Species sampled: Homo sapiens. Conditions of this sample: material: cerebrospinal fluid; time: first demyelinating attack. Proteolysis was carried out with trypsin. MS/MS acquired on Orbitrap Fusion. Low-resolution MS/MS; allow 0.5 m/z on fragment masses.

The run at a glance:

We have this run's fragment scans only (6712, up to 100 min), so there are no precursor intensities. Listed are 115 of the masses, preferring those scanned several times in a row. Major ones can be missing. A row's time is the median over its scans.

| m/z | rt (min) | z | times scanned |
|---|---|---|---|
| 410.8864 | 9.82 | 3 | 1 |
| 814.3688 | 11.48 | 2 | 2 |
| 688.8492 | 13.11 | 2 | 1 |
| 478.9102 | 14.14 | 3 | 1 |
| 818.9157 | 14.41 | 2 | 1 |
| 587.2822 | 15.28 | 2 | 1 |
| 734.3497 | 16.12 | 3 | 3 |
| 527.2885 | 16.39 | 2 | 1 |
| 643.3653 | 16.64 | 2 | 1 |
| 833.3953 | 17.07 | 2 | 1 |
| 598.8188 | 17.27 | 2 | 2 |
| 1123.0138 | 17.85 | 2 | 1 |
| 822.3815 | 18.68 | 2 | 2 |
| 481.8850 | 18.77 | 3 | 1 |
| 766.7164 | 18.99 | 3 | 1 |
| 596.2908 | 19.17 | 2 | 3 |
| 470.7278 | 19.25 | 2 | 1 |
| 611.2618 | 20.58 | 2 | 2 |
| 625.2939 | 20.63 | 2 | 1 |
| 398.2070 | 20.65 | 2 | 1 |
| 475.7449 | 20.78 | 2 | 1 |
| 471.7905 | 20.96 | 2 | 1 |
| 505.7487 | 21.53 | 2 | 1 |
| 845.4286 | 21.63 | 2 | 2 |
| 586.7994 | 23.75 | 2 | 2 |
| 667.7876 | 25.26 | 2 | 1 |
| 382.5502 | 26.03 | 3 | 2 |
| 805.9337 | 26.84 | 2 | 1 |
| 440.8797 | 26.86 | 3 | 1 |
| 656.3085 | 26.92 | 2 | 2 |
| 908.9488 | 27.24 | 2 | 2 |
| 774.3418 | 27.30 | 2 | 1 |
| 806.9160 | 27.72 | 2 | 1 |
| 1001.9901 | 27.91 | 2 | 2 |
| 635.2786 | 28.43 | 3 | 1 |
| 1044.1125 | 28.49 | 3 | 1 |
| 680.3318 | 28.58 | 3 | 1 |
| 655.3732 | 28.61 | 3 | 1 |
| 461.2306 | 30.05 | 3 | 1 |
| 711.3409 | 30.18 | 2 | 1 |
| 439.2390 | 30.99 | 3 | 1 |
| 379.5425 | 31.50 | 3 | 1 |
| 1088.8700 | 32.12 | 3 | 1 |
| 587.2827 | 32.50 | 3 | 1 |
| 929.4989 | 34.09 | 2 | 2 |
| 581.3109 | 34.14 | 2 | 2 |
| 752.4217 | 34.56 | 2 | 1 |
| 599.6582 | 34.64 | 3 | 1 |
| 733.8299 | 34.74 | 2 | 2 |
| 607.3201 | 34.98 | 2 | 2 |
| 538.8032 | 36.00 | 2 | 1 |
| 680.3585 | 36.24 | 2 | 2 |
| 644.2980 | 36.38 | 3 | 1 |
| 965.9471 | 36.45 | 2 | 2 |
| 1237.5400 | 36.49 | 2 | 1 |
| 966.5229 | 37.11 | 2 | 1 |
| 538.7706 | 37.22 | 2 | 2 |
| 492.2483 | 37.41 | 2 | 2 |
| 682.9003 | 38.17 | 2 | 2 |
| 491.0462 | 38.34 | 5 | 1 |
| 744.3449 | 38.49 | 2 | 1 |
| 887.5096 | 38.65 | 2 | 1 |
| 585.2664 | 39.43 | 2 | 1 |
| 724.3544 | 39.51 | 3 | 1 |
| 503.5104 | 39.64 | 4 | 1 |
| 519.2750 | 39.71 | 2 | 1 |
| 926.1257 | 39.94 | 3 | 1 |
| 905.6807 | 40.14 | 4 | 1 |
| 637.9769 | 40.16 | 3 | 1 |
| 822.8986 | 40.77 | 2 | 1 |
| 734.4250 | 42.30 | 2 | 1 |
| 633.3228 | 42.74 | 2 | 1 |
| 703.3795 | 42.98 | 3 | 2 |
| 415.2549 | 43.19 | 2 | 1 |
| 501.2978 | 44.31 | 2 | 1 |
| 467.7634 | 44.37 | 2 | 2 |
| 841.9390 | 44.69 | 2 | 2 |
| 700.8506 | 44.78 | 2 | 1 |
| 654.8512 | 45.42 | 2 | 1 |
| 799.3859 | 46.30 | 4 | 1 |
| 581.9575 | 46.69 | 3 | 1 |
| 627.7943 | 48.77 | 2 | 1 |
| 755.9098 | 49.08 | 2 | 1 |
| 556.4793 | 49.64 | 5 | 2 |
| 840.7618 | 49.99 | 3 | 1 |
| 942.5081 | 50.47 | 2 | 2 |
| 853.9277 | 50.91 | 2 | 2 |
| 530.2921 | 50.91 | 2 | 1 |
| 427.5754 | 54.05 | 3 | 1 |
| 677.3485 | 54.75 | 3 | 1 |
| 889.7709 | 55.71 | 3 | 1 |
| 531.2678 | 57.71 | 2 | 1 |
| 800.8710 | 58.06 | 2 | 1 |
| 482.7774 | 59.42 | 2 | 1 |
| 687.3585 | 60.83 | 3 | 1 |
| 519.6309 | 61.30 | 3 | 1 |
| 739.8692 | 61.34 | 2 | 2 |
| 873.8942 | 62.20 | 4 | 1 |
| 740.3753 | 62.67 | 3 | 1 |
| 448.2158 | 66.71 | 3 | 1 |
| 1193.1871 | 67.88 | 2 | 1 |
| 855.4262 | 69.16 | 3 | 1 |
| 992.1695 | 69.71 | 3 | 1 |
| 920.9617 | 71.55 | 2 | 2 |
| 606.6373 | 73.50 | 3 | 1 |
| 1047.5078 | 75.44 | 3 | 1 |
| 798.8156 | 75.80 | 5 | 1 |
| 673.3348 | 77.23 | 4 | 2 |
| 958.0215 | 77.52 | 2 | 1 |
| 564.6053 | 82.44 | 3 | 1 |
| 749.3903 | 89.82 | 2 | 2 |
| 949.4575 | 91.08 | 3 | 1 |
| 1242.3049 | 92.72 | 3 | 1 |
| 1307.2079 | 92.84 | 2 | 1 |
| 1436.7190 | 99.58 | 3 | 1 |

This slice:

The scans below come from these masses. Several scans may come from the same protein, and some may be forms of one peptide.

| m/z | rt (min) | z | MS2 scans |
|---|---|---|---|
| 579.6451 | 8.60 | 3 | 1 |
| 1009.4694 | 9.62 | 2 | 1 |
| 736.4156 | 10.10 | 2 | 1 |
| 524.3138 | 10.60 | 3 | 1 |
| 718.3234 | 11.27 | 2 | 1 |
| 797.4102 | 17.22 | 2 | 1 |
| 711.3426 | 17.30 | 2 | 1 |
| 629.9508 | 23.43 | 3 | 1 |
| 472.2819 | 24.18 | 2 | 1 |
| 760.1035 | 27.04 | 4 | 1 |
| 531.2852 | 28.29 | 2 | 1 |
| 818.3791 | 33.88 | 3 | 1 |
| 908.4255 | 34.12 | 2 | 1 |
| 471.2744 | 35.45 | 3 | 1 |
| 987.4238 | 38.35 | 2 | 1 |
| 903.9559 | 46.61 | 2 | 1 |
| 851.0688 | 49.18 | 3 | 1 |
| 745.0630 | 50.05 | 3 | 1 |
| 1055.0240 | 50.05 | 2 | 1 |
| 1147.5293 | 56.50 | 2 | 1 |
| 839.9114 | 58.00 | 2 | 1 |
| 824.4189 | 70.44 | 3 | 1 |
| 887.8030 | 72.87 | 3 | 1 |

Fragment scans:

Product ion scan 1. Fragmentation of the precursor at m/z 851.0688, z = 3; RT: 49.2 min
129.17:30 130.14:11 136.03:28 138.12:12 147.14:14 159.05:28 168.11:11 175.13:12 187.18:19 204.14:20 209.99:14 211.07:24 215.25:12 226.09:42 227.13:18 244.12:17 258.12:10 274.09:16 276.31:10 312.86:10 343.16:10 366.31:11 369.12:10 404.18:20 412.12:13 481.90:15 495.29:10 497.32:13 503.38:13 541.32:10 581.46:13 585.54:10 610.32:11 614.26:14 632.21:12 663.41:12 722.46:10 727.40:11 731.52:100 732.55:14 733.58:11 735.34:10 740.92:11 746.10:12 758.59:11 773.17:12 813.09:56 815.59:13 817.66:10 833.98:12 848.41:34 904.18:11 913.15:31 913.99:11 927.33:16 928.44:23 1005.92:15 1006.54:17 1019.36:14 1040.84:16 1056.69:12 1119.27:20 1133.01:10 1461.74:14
Leading candidate: ADEPQWSLYPSDSQVSEEVKTR
ID confidence: very strong, 99%
Protein: Secretogranin-1 (CHGB, P05060)
Peak annotations: 136.03 Y immonium, 159.05 W immonium, 175.13 y1, 187.18 b2, 258.12 y2-H2O, 276.31 y2, 404.18 y3, 503.38 y4, 541.32 b5, 614.26 y5-H2O, 632.21 y5, 727.40 b6, 731.52 y13²⁺, 746.10 y19³⁺, 813.09 y14²⁺, 848.41 y7, 913.15 y16²⁺, 927.33 b8, 1005.92 y17²⁺, 1461.74 y13

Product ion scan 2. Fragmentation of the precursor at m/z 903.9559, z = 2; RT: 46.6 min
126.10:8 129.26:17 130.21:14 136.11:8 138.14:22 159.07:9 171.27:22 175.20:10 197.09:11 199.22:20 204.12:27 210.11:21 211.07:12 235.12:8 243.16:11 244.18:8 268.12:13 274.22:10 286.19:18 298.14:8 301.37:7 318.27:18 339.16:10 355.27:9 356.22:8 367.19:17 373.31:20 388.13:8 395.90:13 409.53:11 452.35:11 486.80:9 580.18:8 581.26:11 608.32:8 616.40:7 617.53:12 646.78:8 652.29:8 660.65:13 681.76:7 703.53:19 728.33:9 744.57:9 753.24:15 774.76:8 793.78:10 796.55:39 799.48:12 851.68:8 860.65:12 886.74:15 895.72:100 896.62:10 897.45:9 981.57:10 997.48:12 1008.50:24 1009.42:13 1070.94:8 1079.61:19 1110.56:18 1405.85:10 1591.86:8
Leading candidate: KMILEIAPTSDNDFGR
ID confidence: very strong, 99%
Protein: Neural cell adhesion molecule 2 (NCAM2, O15394)
Peak annotations: 175.20 y1, 243.16 b2-NH3, 355.27 b3-H2O, 373.31 b3, 608.32 y5, 652.29 y12-H2O²⁺, 774.76 y14²⁺, 799.48 b7, 896.62 b8, 997.48 b9, 1008.50 y9, 1009.42 y9+i, 1079.61 y10

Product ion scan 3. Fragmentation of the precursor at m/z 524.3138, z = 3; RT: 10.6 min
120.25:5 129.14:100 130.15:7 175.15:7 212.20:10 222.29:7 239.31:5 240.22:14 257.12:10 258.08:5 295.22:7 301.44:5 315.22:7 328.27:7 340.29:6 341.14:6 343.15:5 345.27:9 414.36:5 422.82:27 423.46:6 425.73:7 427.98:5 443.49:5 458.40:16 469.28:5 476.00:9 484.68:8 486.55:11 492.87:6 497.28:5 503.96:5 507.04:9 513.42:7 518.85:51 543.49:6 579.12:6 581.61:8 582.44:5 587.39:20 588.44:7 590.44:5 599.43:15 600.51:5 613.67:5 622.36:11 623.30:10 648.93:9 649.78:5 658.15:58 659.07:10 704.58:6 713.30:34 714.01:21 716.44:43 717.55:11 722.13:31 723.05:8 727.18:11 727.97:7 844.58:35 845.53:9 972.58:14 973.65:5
Leading candidate: ENELLQKKITNLK
ID confidence: strong, 90%
Protein: Girdin (CCDC88A, Q3V6T2)
Peak annotations: 129.14 y1-H2O, 345.27 a3, 422.82 y7²⁺, 458.40 y4-NH3 or a4, 469.28 b4-NH3, 543.49 y9²⁺, 599.43 b5 or b10²⁺, 713.30 b12²⁺, 716.44 y6, 717.55 y6+i, 727.18 b6, 844.58 y7, 845.53 y7+i, 972.58 y8, 973.65 y8+i

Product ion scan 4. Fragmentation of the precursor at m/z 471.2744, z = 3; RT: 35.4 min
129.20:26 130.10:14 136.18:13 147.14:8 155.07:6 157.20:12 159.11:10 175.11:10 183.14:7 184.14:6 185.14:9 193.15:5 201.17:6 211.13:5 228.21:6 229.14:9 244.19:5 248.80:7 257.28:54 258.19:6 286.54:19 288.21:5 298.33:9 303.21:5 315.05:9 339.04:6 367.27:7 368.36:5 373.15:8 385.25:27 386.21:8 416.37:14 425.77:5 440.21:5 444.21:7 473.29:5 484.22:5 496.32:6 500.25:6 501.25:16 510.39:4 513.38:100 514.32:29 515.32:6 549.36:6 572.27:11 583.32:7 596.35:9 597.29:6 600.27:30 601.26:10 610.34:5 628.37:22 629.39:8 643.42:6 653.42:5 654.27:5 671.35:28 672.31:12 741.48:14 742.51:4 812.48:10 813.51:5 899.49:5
Leading candidate: KGEWVALN(deam)PLRK
ID confidence: very strong, 99%
Protein: Complement factor H (CFH, P08603)
Peak annotations: 129.20 y1-H2O, 147.14 y1, 159.11 W immonium, 257.28 y4²⁺, 303.21 y2, 315.05 b3 or y5²⁺, 416.37 y3, 473.29 a4, 484.22 b4-NH3, 496.32 y4-NH3, 501.25 b4, 513.38 y4, 514.32 y4+i, 549.36 y9²⁺, 572.27 a5, 583.32 b5-NH3, 600.27 b5, 601.26 b5+i, 610.34 y5-H2O, 628.37 y5, 629.39 y5+i, 671.35 b6, 672.31 b6+i, 741.48 y6, 742.51 y6+i, 812.48 y7, 813.51 y7+i, 899.49 b8

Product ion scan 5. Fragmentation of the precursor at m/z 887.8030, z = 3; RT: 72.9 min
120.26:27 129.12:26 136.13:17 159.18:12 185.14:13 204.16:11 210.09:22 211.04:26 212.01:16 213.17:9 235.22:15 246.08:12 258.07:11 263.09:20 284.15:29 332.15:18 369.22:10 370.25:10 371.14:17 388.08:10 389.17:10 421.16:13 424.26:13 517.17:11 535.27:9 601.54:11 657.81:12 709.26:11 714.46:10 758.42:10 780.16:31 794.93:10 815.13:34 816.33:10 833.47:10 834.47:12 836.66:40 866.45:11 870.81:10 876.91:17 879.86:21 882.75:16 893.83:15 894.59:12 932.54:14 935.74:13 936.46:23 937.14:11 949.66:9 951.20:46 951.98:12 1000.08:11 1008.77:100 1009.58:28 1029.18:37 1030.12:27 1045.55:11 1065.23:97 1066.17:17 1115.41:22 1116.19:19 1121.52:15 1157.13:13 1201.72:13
Leading candidate: YSVALAWLEPDRPNGVILEYEVK
ID confidence: strong, 90%
Protein: Ephrin type-A receptor 4 (EPHA4, P54764)
Peak annotations: 129.12 y1-H2O, 136.13 Y immonium, 159.18 W immonium, 246.08 y2, 332.15 b3-H2O, 421.16 b4, 709.26 y12²⁺, 780.16 y6, 815.13 y14²⁺, 879.86 y15²⁺, 932.54 b17-H2O²⁺, 936.46 y16²⁺, 1029.18 y17²⁺, 1121.52 y19²⁺

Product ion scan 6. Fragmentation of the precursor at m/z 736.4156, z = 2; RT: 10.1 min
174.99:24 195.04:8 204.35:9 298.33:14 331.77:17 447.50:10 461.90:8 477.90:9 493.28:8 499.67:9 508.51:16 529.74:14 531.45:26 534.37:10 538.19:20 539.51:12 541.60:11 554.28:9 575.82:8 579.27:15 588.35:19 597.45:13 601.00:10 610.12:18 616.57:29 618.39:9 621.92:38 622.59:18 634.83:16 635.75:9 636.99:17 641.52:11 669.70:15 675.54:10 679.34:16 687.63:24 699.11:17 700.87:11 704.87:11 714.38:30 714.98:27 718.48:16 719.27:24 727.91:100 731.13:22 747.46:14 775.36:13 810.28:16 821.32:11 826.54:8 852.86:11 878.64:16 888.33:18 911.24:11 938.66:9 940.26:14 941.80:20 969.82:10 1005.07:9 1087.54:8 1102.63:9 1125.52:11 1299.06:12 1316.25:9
Leading candidate: ALLVHGGHRPSTAR
ID confidence: very strong, 99%
Protein: Multiple epidermal growth factor-like domains protein 8 (MEGF8, Q7Z7M0)
Peak annotations: 298.33 b3, 531.45 y5, 534.37 b5, 687.63 y6, 727.91 parent-H2O²⁺, 938.66 y9, 941.80 b9

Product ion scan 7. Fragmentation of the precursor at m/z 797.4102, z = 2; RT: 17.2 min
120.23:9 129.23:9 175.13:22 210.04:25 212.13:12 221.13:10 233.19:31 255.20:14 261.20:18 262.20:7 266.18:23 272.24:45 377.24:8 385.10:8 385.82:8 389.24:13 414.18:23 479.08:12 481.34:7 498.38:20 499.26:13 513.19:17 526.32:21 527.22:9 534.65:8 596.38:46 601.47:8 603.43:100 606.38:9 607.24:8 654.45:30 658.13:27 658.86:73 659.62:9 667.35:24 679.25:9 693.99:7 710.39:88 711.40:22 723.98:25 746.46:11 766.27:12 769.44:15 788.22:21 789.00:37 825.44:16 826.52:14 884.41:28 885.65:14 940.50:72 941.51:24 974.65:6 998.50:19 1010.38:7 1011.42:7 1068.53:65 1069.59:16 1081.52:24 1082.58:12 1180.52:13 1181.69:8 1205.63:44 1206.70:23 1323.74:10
Leading candidate: LLDGPRGWDASPGPR
ID confidence: strong, 90%
Protein: Proline-rich transmembrane protein 3 (PRRT3, Q5FWE3)
Peak annotations: 175.13 y1, 255.20 y2-NH3, 272.24 y2, 513.19 y5, 710.39 b14²⁺, 788.22 parent-H2O²⁺, 1010.38 b9, 1081.52 b10, 1082.58 b10+i

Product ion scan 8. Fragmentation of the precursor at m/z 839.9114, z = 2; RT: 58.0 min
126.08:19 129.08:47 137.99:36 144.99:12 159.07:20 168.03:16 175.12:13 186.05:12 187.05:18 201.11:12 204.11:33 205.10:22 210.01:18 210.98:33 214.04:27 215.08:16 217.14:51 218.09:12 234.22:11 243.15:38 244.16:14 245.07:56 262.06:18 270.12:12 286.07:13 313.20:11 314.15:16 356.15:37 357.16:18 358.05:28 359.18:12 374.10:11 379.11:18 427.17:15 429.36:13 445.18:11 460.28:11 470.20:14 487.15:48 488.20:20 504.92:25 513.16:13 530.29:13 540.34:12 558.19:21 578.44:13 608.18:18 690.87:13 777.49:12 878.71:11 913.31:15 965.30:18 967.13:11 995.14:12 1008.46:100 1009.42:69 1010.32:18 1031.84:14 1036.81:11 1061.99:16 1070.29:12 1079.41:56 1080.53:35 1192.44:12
Relative to scan 2, the neutral mass is about 128.09 Da lighter. Recurring here: that scan's y1, y5, y9 and y10. Shifted by that mass: scan 2's b3 to 245.07 (b2 here).
Leading candidate: MILEIAPTSDNDFGR
ID confidence: very strong, 99%
Protein: Neural cell adhesion molecule 2 (NCAM2, O15394)
Peak annotations: 175.12 y1, 214.04 y2-H2O, 217.14 a2, 245.07 b2, 358.05 b3, 379.11 y3, 487.15 b4, 488.20 b4+i, 504.92 y9²⁺, 540.34 y10²⁺, 608.18 y5, 1008.46 y9, 1009.42 y9+i, 1079.41 y10, 1080.53 y10+i, 1192.44 y11

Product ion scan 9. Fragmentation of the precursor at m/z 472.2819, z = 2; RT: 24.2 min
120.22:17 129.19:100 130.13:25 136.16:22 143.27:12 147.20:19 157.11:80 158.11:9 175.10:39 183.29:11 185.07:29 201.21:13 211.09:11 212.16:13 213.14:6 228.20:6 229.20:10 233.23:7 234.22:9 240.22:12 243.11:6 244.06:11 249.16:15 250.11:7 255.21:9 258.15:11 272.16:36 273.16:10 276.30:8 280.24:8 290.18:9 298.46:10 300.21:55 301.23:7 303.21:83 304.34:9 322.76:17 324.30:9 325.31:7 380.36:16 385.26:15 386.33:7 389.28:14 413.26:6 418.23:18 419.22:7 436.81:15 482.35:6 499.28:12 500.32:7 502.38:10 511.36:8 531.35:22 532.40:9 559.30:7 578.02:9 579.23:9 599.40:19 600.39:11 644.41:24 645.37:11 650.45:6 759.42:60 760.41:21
Leading candidate: ALDLIN(deam)KR
ID confidence: very strong, 99%
Protein: Histidine-rich glycoprotein (HRG, P04196)
Peak annotations: 157.11 a2 or y1-H2O, 175.10 y1, 185.07 b2, 272.16 a3, 300.21 b3, 303.21 y2, 322.76 y5²⁺, 380.36 y6²⁺, 385.26 a4 or b7²⁺, 413.26 b4, 418.23 y3, 436.81 y7²⁺, 531.35 y4, 532.40 y4+i, 644.41 y5, 645.37 y5+i, 759.42 y6, 760.41 y6+i

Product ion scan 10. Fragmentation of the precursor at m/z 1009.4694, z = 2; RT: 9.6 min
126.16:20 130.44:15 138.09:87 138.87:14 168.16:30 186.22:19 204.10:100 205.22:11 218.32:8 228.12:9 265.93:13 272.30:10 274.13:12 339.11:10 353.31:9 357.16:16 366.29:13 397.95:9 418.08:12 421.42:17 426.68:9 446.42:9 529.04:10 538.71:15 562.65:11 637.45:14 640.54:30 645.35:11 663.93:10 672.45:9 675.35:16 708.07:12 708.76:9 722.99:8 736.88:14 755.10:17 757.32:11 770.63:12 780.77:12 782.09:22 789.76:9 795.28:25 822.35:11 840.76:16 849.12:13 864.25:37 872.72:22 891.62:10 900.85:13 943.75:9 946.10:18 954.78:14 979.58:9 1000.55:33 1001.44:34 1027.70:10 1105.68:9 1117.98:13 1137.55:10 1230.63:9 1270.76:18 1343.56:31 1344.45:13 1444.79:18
Leading candidate: SSAEAQTPEDTPNKSGAEAK
ID confidence: strong, 90%
Protein: Trans-Golgi network integral membrane protein 2 (TGOLN2, O43493)
Peak annotations: 218.32 y2, 228.12 b3-H2O, 357.16 b4-H2O, 418.08 y4 or a5, 446.42 b5, 672.45 y7-H2O or y13²⁺, 675.35 b7, 722.99 y14²⁺, 822.35 y16²⁺, 1000.55 parent-H2O²⁺, 1001.44 parent-NH3²⁺, 1343.56 y13, 1344.45 y13+i, 1444.79 y14

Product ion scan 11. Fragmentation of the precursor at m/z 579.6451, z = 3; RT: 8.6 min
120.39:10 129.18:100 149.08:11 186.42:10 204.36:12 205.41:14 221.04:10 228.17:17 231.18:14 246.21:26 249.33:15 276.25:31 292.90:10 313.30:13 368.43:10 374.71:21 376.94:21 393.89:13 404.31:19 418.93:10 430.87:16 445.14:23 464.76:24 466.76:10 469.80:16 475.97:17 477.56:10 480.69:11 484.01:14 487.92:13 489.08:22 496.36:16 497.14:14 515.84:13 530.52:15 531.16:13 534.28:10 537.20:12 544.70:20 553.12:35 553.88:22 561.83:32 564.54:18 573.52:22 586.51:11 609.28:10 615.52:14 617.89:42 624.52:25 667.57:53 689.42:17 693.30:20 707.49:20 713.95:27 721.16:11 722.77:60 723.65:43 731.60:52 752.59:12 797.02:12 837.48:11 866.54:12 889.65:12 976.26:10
Leading candidate: FKQVEESHKQHLAR
ID confidence: very strong, 99%
Protein: Noelin (OLFM1, Q99784)
Peak annotations: 228.17 y2-H2O, 246.21 y2, 276.25 b2, 376.94 y6²⁺, 404.31 b3, 489.08 y8²⁺, 496.36 y4, 553.12 y9²⁺, 617.89 y10²⁺, 624.52 y5, 667.57 y11²⁺, 731.60 y12²⁺, 752.59 y6, 889.65 y7

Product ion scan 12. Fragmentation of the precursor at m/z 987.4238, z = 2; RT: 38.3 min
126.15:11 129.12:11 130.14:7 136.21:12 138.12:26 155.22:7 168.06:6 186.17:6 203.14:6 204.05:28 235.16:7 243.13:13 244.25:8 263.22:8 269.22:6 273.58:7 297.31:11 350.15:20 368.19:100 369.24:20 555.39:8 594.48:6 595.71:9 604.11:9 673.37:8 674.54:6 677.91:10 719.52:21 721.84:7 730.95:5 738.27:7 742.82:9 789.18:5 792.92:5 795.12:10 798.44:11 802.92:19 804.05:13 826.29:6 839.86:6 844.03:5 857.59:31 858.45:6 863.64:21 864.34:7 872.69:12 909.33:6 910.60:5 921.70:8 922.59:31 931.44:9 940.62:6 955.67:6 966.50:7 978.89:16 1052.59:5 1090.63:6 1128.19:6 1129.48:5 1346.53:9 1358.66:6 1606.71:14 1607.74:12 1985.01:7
Leading candidate: VMHPETMNTSGHDFEEL
ID confidence: very strong, 99%
Protein: Neuroserpin (SERPINI1, Q99574)
Peak annotations: 203.14 a2, 243.13 y2-H2O, 350.15 b3-H2O, 368.19 b3, 369.24 b3+i, 594.48 b5, 719.52 b13²⁺, 789.18 y6, 792.92 b14²⁺, 795.12 y14-H2O²⁺, 798.44 a7, 826.29 b7, 857.59 b15²⁺, 863.64 y15-H2O²⁺, 872.69 y15²⁺, 940.62 b8, 1606.71 y14, 1607.74 y14+i

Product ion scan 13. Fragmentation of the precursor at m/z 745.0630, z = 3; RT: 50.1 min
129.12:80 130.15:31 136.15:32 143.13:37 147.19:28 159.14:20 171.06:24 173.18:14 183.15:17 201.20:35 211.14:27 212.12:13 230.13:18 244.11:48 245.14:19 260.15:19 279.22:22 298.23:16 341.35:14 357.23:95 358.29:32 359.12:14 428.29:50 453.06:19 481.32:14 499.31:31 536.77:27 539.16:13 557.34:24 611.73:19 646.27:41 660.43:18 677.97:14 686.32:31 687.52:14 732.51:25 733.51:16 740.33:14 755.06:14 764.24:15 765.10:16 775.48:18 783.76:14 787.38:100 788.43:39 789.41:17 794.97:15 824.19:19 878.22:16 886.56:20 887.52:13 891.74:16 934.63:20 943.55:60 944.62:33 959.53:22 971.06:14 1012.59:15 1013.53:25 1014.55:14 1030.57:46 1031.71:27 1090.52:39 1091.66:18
Leading candidate: GITKVFSNGADLSGVTEEAPLK
ID confidence: very strong, 99%
Protein: Alpha-1-antitrypsin (SERPINA1, P01009)
Peak annotations: 129.12 y1-H2O, 143.13 a2, 147.19 y1, 171.06 b2, 244.11 a3, 260.15 y2, 279.22 y5²⁺, 357.23 y3, 358.29 y3+i, 428.29 y4, 481.32 b5-H2O, 499.31 b5, 536.77 b11-H2O²⁺, 557.34 y5, 646.27 b13²⁺ or b6, 686.32 y6, 687.52 y6+i, 787.38 y7, 788.43 y7+i, 886.56 y8, 887.52 y8+i, 943.55 y9, 944.62 y9+i, 1013.53 y10-NH3, 1014.55 y10-NH3+i, 1030.57 y10, 1031.71 y10+i, 1090.52 b11, 1091.66 b11+i

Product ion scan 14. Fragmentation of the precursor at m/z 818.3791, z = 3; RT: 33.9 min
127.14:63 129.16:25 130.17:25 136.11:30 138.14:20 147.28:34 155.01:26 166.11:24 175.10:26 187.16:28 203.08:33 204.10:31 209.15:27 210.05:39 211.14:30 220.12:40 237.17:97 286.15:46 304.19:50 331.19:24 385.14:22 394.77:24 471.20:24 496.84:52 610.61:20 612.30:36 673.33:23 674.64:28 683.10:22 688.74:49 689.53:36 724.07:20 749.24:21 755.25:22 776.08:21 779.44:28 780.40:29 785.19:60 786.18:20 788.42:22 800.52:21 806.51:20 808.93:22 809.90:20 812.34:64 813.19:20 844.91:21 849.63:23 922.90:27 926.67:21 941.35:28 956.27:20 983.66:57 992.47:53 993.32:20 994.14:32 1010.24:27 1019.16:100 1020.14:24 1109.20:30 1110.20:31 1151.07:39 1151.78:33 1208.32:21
Leading candidate: SDTIANYELVYKDGEHGEEQR
ID confidence: very strong, 99%
Protein: Receptor-type tyrosine-protein phosphatase delta (PTPRD, P23468)
Peak annotations: 136.11 Y immonium, 175.10 y1, 203.08 b2, 286.15 b3-H2O or y2-NH3, 304.19 b3, 471.20 y8²⁺ or b5-NH3, 724.07 y12²⁺, 755.25 y6, 780.40 y13²⁺, 785.19 b14²⁺, 812.34 parent-H2O³⁺, 844.91 y14²⁺, 926.67 y15²⁺, 941.35 y8, 983.66 y16²⁺, 1019.16 y17²⁺

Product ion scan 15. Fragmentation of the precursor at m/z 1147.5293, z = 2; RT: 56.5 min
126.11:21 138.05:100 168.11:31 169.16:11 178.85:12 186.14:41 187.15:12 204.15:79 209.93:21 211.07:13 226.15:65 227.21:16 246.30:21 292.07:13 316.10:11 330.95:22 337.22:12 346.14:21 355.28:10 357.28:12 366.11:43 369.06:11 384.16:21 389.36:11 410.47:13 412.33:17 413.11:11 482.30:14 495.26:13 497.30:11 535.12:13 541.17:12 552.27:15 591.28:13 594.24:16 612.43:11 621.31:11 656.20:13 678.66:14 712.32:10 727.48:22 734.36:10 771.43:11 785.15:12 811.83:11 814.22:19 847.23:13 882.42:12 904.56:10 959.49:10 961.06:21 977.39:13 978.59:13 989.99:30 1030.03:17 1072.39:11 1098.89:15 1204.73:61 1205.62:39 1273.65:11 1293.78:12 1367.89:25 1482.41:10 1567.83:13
Against scan 1, this peptide measures about 257.14 Da lighter. Recurring here: that scan's b6. Moved by the same mass: scan 1's y4 to 246.30 (y2 here), y13 to 1204.73 (y11 here).
Leading candidate: ADEPQWSLYPSDSQVSEEVK
ID confidence: very strong, 99%
Protein: Secretogranin-1 (CHGB, P05060)
Peak annotations: 246.30 y2, 316.10 b3, 357.28 y3-H2O, 727.48 b6, 989.99 y17²⁺, 1204.73 y11, 1205.62 y11+i, 1367.89 y12, 1567.83 y14

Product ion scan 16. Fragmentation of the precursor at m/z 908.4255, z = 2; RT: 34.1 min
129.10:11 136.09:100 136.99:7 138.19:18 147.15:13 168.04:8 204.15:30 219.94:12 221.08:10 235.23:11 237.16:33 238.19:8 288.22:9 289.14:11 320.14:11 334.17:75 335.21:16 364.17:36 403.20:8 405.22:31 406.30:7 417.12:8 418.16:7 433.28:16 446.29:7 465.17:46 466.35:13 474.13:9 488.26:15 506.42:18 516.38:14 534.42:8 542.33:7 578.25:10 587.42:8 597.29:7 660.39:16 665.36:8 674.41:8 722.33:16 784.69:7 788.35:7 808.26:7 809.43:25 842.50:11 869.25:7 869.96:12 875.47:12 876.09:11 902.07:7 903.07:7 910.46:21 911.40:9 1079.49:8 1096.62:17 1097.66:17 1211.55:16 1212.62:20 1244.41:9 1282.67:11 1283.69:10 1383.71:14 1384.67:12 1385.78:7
Leading candidate: LGYVTADGETSGSITC(cam)GK
ID confidence: very strong, 99%
Protein: Complement factor H (CFH, P08603)
Peak annotations: 129.10 y1-H2O, 136.09 Y immonium, 147.15 y1, 204.15 y2, 334.17 b3, 364.17 y3, 405.22 a4, 433.28 b4, 465.17 y4, 466.35 y4+i, 506.42 a5, 516.38 b5-H2O, 534.42 b5, 578.25 y5, 587.42 b6-H2O, 597.29 y12-H2O²⁺, 665.36 y6, 722.33 y7, 809.43 y8, 910.46 y9, 911.40 y9+i, 1079.49 y11-NH3, 1096.62 y11, 1211.55 y12, 1282.67 y13, 1283.69 y13+i, 1383.71 y14, 1384.67 y14+i

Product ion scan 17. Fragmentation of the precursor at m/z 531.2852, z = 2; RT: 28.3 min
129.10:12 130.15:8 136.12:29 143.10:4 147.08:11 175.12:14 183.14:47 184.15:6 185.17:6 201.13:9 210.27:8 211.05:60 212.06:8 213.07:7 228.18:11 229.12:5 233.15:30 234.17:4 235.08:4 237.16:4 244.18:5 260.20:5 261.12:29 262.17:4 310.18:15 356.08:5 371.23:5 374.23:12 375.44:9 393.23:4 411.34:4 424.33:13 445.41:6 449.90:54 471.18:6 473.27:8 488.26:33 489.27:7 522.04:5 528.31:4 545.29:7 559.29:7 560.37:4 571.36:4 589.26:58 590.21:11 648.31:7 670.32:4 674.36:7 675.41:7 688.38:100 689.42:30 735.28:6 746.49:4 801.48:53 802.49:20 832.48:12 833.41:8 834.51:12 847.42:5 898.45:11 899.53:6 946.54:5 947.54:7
Leading candidate: YPIVTPSQ(deam)R
ID confidence: strong, 95%
Protein: Brevican core protein (BCAN, Q96GW7)
Peak annotations: 175.12 y1, 233.15 a2, 261.12 b2, 374.23 b3, 449.90 y8²⁺, 471.18 y4-NH3, 473.27 b4, 488.26 y4, 489.27 y4+i, 571.36 y5-H2O, 589.26 y5, 590.21 y5+i, 670.32 y6-H2O, 688.38 y6, 689.42 y6+i, 801.48 y7, 802.49 y7+i, 898.45 y8, 899.53 y8+i

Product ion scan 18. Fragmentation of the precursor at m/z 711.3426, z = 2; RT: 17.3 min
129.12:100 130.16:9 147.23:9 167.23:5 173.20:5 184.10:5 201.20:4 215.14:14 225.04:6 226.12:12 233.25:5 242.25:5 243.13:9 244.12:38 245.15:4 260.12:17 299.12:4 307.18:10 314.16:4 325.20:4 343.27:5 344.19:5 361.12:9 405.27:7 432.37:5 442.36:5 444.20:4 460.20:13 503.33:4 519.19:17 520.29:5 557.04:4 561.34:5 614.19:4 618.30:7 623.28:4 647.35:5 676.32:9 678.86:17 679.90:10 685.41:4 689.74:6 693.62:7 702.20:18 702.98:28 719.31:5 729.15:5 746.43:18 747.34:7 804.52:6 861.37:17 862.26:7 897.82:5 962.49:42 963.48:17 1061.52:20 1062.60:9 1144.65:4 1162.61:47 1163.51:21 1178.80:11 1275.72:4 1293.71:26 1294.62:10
Leading candidate: unknown

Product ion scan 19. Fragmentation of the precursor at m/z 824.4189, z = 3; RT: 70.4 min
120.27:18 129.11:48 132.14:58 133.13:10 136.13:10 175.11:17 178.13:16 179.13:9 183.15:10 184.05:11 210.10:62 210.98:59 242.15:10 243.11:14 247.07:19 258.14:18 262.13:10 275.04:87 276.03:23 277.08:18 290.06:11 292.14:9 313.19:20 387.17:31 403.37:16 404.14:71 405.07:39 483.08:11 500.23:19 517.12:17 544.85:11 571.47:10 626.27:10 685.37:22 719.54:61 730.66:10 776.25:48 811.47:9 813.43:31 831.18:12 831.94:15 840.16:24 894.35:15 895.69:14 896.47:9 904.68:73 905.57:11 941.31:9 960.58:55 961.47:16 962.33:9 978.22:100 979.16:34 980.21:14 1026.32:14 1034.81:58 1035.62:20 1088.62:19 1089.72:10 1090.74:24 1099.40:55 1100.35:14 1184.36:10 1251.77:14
Leading candidate: DC(cam)QFLEGSPAM(ox)LPVQPAKLTPR
ID confidence: strong, 90%
Protein: Postmeiotic segregation increased 2-like protein 5 (PMS2P5, A8MQ11)
Peak annotations: 120.27 F immonium, 175.11 y1, 258.14 b2-H2O, 387.17 b3-NH3, 404.14 b3, 685.37 y6, 719.54 y13²⁺, 776.25 b6-NH3, 811.47 y15²⁺, 840.16 y16²⁺, 894.35 b16²⁺, 904.68 y17²⁺, 1034.81 y19²⁺

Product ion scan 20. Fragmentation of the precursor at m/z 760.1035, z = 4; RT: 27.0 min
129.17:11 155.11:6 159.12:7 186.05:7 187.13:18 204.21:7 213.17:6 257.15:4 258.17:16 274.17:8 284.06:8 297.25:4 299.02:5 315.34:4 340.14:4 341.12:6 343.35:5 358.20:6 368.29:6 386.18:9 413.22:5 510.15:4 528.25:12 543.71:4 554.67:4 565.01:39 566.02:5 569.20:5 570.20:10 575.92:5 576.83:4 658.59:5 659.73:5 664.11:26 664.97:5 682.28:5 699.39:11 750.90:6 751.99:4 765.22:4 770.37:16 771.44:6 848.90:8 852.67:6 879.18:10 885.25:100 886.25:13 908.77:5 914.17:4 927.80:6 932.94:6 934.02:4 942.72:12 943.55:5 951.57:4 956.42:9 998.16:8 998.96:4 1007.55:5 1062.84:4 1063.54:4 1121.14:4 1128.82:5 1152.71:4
Leading candidate: GEAGAPGEEDIQGPTKADTEKWAEGGGHSR
ID confidence: very strong, 99%
Protein: Secretogranin-1 (CHGB, P05060)
Peak annotations: 187.13 b2, 257.15 y5²⁺, 258.17 b3, 358.20 a5, 386.18 b5, 570.20 y6, 682.28 y7-NH3, 699.39 y7, 770.37 y8, 771.44 y8+i, 914.17 y17²⁺, 942.72 y18²⁺, 956.42 y9

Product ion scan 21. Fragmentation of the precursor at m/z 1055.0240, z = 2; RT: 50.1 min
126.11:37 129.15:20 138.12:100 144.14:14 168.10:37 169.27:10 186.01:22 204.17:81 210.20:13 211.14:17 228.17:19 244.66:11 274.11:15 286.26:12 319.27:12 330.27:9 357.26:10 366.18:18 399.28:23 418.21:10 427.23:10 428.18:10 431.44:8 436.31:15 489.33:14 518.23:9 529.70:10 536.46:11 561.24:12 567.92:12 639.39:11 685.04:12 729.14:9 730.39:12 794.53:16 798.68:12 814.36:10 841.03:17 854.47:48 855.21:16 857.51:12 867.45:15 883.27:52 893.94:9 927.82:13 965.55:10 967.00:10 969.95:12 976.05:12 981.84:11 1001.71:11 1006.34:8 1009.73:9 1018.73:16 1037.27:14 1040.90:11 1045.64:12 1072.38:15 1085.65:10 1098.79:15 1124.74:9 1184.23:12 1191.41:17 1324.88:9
Leading candidate: SASVGPPMEESVAHAVAAVGSR
ID confidence: strong, 90%
Protein: Multiple epidermal growth factor-like domains protein 8 (MEGF8, Q7Z7M0)
Peak annotations: 228.17 b3-H2O, 319.27 y3, 418.21 y4, 489.33 y5, 730.39 y8, 854.47 y17²⁺, 867.45 y9, 883.27 y18²⁺, 976.05 y20²⁺, 1072.38 b11, 1124.74 y12

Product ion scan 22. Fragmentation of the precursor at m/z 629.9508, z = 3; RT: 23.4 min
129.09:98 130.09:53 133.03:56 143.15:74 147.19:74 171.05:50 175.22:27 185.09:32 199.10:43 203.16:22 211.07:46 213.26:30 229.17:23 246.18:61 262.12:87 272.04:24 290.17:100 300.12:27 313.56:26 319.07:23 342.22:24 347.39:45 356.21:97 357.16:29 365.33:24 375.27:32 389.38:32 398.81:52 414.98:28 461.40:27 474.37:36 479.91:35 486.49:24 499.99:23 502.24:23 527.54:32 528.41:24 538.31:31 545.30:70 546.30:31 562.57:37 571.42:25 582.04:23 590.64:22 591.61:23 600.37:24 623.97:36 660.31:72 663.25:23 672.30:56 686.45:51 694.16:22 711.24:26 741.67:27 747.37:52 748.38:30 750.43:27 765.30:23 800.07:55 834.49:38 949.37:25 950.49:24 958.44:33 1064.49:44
Leading candidate: C(cam)EVQHGIDDSSDAVEVK
ID confidence: very strong, 99%
Protein: Brevican core protein (BCAN, Q96GW7)
Peak annotations: 129.09 y1-H2O, 133.03 a1, 147.19 y1, 229.17 y2-NH3, 246.18 y2, 262.12 a2, 272.04 b2-H2O, 290.17 b2, 356.21 b6²⁺, 375.27 y3, 461.40 b8-H2O²⁺, 474.37 y4, 545.30 y5, 546.30 y5+i, 571.42 b10²⁺, 623.97 parent-H2O³⁺, 660.31 y6, 663.25 b12-H2O²⁺, 672.30 b12²⁺, 686.45 y13²⁺, 711.24 b6, 747.37 y7, 748.38 y7+i, 750.43 y14²⁺, 800.07 y15²⁺, 834.49 y8, 949.37 y9, 1064.49 y10

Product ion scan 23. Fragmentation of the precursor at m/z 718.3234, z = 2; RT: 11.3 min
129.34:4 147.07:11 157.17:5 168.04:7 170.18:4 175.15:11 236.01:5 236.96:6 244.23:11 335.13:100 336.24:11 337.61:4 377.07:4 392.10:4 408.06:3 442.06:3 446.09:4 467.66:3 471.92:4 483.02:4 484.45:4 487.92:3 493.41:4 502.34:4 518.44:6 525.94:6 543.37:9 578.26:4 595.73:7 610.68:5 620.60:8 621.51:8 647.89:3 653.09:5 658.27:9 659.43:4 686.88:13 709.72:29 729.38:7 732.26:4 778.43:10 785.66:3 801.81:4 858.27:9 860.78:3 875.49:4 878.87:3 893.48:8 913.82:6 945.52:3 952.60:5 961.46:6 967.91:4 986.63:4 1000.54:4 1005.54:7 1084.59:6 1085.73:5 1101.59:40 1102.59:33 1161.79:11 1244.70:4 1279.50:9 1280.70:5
Leading candidate: RAWEDAEKDC(cam)R
ID confidence: very strong, 99%
Protein: Neurocan core protein (NCAN, O14594)
Peak annotations: 157.17 y1-H2O, 175.15 y1, 335.13 y2, 543.37 b4, 578.26 y4, 658.27 b5, 659.43 b5+i, 729.38 b6, 778.43 y6, 858.27 b7, 875.49 y7-H2O, 893.48 y7, 986.63 b8, 1005.54 y8-NH3, 1084.59 b9-NH3, 1101.59 b9, 1102.59 b9+i, 1279.50 y10

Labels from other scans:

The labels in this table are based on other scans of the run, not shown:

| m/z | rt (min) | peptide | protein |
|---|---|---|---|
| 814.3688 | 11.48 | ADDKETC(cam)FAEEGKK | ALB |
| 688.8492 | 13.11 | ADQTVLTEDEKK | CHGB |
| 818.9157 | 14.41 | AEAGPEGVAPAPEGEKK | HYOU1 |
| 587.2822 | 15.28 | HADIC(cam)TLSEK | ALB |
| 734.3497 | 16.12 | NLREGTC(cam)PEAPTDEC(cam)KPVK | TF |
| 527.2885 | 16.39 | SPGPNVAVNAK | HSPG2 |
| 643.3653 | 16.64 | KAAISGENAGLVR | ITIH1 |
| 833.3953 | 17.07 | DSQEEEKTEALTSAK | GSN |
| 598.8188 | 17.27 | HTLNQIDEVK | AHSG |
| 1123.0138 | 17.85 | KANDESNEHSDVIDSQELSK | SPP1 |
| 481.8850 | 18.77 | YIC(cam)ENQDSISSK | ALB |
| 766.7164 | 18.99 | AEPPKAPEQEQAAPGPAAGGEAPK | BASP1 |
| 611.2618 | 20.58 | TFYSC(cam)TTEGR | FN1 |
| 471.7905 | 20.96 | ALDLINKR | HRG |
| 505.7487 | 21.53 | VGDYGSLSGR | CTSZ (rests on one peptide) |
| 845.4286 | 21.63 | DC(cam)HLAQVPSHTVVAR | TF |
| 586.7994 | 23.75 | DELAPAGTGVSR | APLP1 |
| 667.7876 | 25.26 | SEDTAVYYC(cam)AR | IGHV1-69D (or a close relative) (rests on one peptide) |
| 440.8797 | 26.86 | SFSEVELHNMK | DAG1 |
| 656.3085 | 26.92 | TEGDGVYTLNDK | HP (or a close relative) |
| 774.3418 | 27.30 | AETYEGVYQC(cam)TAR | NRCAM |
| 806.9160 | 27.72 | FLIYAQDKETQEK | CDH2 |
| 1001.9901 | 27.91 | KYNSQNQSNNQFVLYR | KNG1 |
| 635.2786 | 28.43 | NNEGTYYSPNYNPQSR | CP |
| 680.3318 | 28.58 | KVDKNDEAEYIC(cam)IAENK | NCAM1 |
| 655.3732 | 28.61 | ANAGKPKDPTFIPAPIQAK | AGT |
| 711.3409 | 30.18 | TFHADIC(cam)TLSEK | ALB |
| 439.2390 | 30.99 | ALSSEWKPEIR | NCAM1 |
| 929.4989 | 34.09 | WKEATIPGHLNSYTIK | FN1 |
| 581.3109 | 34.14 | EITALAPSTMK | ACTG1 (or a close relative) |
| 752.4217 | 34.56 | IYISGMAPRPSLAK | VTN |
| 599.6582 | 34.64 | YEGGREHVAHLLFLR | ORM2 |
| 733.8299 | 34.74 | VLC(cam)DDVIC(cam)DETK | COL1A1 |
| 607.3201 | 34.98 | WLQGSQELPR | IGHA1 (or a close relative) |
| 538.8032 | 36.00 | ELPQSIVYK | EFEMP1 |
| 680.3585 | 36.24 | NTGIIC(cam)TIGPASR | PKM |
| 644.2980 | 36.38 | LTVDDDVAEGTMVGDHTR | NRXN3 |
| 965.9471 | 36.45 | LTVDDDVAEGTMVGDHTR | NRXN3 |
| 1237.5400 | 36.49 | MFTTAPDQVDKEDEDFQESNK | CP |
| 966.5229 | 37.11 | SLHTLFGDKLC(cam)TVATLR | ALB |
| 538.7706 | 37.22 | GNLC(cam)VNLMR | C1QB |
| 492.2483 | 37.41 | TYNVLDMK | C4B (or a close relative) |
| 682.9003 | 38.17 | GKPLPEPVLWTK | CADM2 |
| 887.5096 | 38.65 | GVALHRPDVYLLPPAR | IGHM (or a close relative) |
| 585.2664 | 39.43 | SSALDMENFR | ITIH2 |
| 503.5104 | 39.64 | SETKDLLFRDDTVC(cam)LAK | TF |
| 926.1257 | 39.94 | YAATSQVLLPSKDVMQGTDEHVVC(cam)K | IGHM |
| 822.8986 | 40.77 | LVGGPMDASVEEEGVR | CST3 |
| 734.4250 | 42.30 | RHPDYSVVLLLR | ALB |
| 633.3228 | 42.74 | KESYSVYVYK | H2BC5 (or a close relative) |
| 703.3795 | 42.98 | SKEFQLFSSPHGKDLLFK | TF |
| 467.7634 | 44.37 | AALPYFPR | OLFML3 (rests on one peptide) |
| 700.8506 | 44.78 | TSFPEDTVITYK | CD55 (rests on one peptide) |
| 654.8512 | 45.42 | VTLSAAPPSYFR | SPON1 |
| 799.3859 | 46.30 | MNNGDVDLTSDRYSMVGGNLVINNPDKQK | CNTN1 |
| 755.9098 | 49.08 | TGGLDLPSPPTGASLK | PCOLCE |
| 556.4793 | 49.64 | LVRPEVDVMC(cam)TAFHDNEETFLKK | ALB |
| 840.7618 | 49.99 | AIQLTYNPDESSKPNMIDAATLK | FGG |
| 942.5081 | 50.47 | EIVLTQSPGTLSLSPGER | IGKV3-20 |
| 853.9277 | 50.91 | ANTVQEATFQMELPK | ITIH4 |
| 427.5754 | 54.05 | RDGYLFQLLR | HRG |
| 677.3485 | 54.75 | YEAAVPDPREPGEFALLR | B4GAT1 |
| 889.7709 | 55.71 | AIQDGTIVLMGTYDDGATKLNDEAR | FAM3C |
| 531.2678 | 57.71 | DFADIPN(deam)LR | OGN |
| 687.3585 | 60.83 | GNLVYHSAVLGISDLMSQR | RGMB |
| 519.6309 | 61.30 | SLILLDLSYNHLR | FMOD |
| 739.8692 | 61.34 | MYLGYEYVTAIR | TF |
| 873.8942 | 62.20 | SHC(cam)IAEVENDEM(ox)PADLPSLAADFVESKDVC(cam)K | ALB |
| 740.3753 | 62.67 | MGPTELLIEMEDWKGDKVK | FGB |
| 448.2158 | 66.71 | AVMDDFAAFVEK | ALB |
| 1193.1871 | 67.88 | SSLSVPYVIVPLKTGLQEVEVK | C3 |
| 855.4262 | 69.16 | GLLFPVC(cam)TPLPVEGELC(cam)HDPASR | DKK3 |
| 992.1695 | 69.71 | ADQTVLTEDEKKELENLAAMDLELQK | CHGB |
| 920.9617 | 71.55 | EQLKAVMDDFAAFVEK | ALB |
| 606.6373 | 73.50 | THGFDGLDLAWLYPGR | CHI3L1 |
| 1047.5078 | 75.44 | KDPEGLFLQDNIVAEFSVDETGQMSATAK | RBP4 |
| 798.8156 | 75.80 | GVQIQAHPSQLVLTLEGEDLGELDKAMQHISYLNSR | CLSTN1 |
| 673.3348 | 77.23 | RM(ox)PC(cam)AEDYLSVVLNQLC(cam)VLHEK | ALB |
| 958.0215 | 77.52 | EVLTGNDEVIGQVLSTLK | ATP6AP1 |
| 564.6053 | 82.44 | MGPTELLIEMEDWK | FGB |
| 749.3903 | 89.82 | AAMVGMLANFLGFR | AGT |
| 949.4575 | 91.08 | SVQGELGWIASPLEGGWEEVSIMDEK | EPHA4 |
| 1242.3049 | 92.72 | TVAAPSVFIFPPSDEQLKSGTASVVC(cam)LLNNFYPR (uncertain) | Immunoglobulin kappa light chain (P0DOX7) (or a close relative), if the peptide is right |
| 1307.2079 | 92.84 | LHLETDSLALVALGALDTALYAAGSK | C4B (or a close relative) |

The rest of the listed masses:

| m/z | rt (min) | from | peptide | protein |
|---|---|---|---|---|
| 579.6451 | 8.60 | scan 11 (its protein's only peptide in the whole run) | FKQVEESHKQHLAR | OLFM1 (rests on one peptide) |
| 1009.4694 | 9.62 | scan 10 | SSAEAQTPEDTPNKSGAEAK | TGOLN2 |
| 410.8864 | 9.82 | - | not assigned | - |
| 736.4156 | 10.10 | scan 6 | ALLVHGGHRPSTAR | MEGF8 |
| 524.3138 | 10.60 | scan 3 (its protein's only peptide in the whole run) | ENELLQKKITNLK | CCDC88A (rests on one peptide) |
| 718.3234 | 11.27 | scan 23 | RAWEDAEKDC(cam)R | NCAN |
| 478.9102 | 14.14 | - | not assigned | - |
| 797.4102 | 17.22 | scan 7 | LLDGPRGWDASPGPR | PRRT3 |
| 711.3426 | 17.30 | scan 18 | not assigned | - |
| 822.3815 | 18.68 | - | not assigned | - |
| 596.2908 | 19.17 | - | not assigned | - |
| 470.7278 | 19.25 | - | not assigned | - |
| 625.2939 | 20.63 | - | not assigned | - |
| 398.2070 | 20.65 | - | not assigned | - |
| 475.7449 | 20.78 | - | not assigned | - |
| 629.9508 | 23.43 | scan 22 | C(cam)EVQHGIDDSSDAVEVK | BCAN |
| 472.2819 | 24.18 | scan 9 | ALDLIN(deam)KR | HRG |
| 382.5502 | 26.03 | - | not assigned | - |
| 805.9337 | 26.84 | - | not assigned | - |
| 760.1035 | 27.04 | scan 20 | GEAGAPGEEDIQGPTKADTEKWAEGGGHSR | CHGB |
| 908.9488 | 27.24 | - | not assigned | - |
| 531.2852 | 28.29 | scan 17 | YPIVTPSQ(deam)R | BCAN |
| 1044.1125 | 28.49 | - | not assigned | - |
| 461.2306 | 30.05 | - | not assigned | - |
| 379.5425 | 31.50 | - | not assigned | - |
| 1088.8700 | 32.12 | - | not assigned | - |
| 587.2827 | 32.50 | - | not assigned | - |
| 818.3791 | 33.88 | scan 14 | SDTIANYELVYKDGEHGEEQR | PTPRD |
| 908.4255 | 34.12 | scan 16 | LGYVTADGETSGSITC(cam)GK | CFH |
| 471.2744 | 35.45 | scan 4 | KGEWVALN(deam)PLRK | CFH |
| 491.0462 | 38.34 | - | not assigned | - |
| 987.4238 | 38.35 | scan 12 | VMHPETMNTSGHDFEEL | SERPINI1 |
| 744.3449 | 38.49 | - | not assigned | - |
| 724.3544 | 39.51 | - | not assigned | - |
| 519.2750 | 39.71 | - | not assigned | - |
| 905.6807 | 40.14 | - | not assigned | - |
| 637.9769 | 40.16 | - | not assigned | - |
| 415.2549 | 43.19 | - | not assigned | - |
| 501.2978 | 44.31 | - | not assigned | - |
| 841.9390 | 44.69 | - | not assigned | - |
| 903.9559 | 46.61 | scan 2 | KMILEIAPTSDNDFGR | NCAM2 |
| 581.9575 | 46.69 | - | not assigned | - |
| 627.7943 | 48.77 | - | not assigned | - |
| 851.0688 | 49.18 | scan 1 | ADEPQWSLYPSDSQVSEEVKTR | CHGB |
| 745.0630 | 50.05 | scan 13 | GITKVFSNGADLSGVTEEAPLK | SERPINA1 |
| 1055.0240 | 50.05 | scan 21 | SASVGPPMEESVAHAVAAVGSR | MEGF8 |
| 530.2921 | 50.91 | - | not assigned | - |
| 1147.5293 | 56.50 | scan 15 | ADEPQWSLYPSDSQVSEEVK | CHGB |
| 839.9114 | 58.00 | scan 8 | MILEIAPTSDNDFGR | NCAM2 |
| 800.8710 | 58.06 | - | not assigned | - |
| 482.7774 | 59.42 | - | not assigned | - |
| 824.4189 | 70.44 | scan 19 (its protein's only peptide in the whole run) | DC(cam)QFLEGSPAM(ox)LPVQPAKLTPR | PMS2P5 (rests on one peptide) |
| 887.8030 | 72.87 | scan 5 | YSVALAWLEPDRPNGVILEYEVK | EPHA4 |
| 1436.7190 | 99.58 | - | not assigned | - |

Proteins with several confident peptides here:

- Scans 1, 15 and 20: 3 peptides of Secretogranin-1 (CHGB, P05060). These scans cover residues 102-131 and 134-155 of its 677 residues.
- Scans 2 and 8: 2 peptides of Neural cell adhesion molecule 2 (NCAM2, O15394). These scans cover residues 457-472 of its 837 residues.
- Scans 4 and 16: 2 peptides of Complement factor H (CFH, P08603). These scans cover residues 68-79 and 479-496 of its 1231 residues.
- Scans 6 and 21: 2 peptides of Multiple epidermal growth factor-like domains protein 8 (MEGF8, Q7Z7M0). These scans cover residues 402-415 and 1831-1852 of its 2845 residues.
- Scans 17 and 22: 2 peptides of Brevican core protein (BCAN, Q96GW7). These scans cover residues 137-153 and 313-321 of its 911 residues.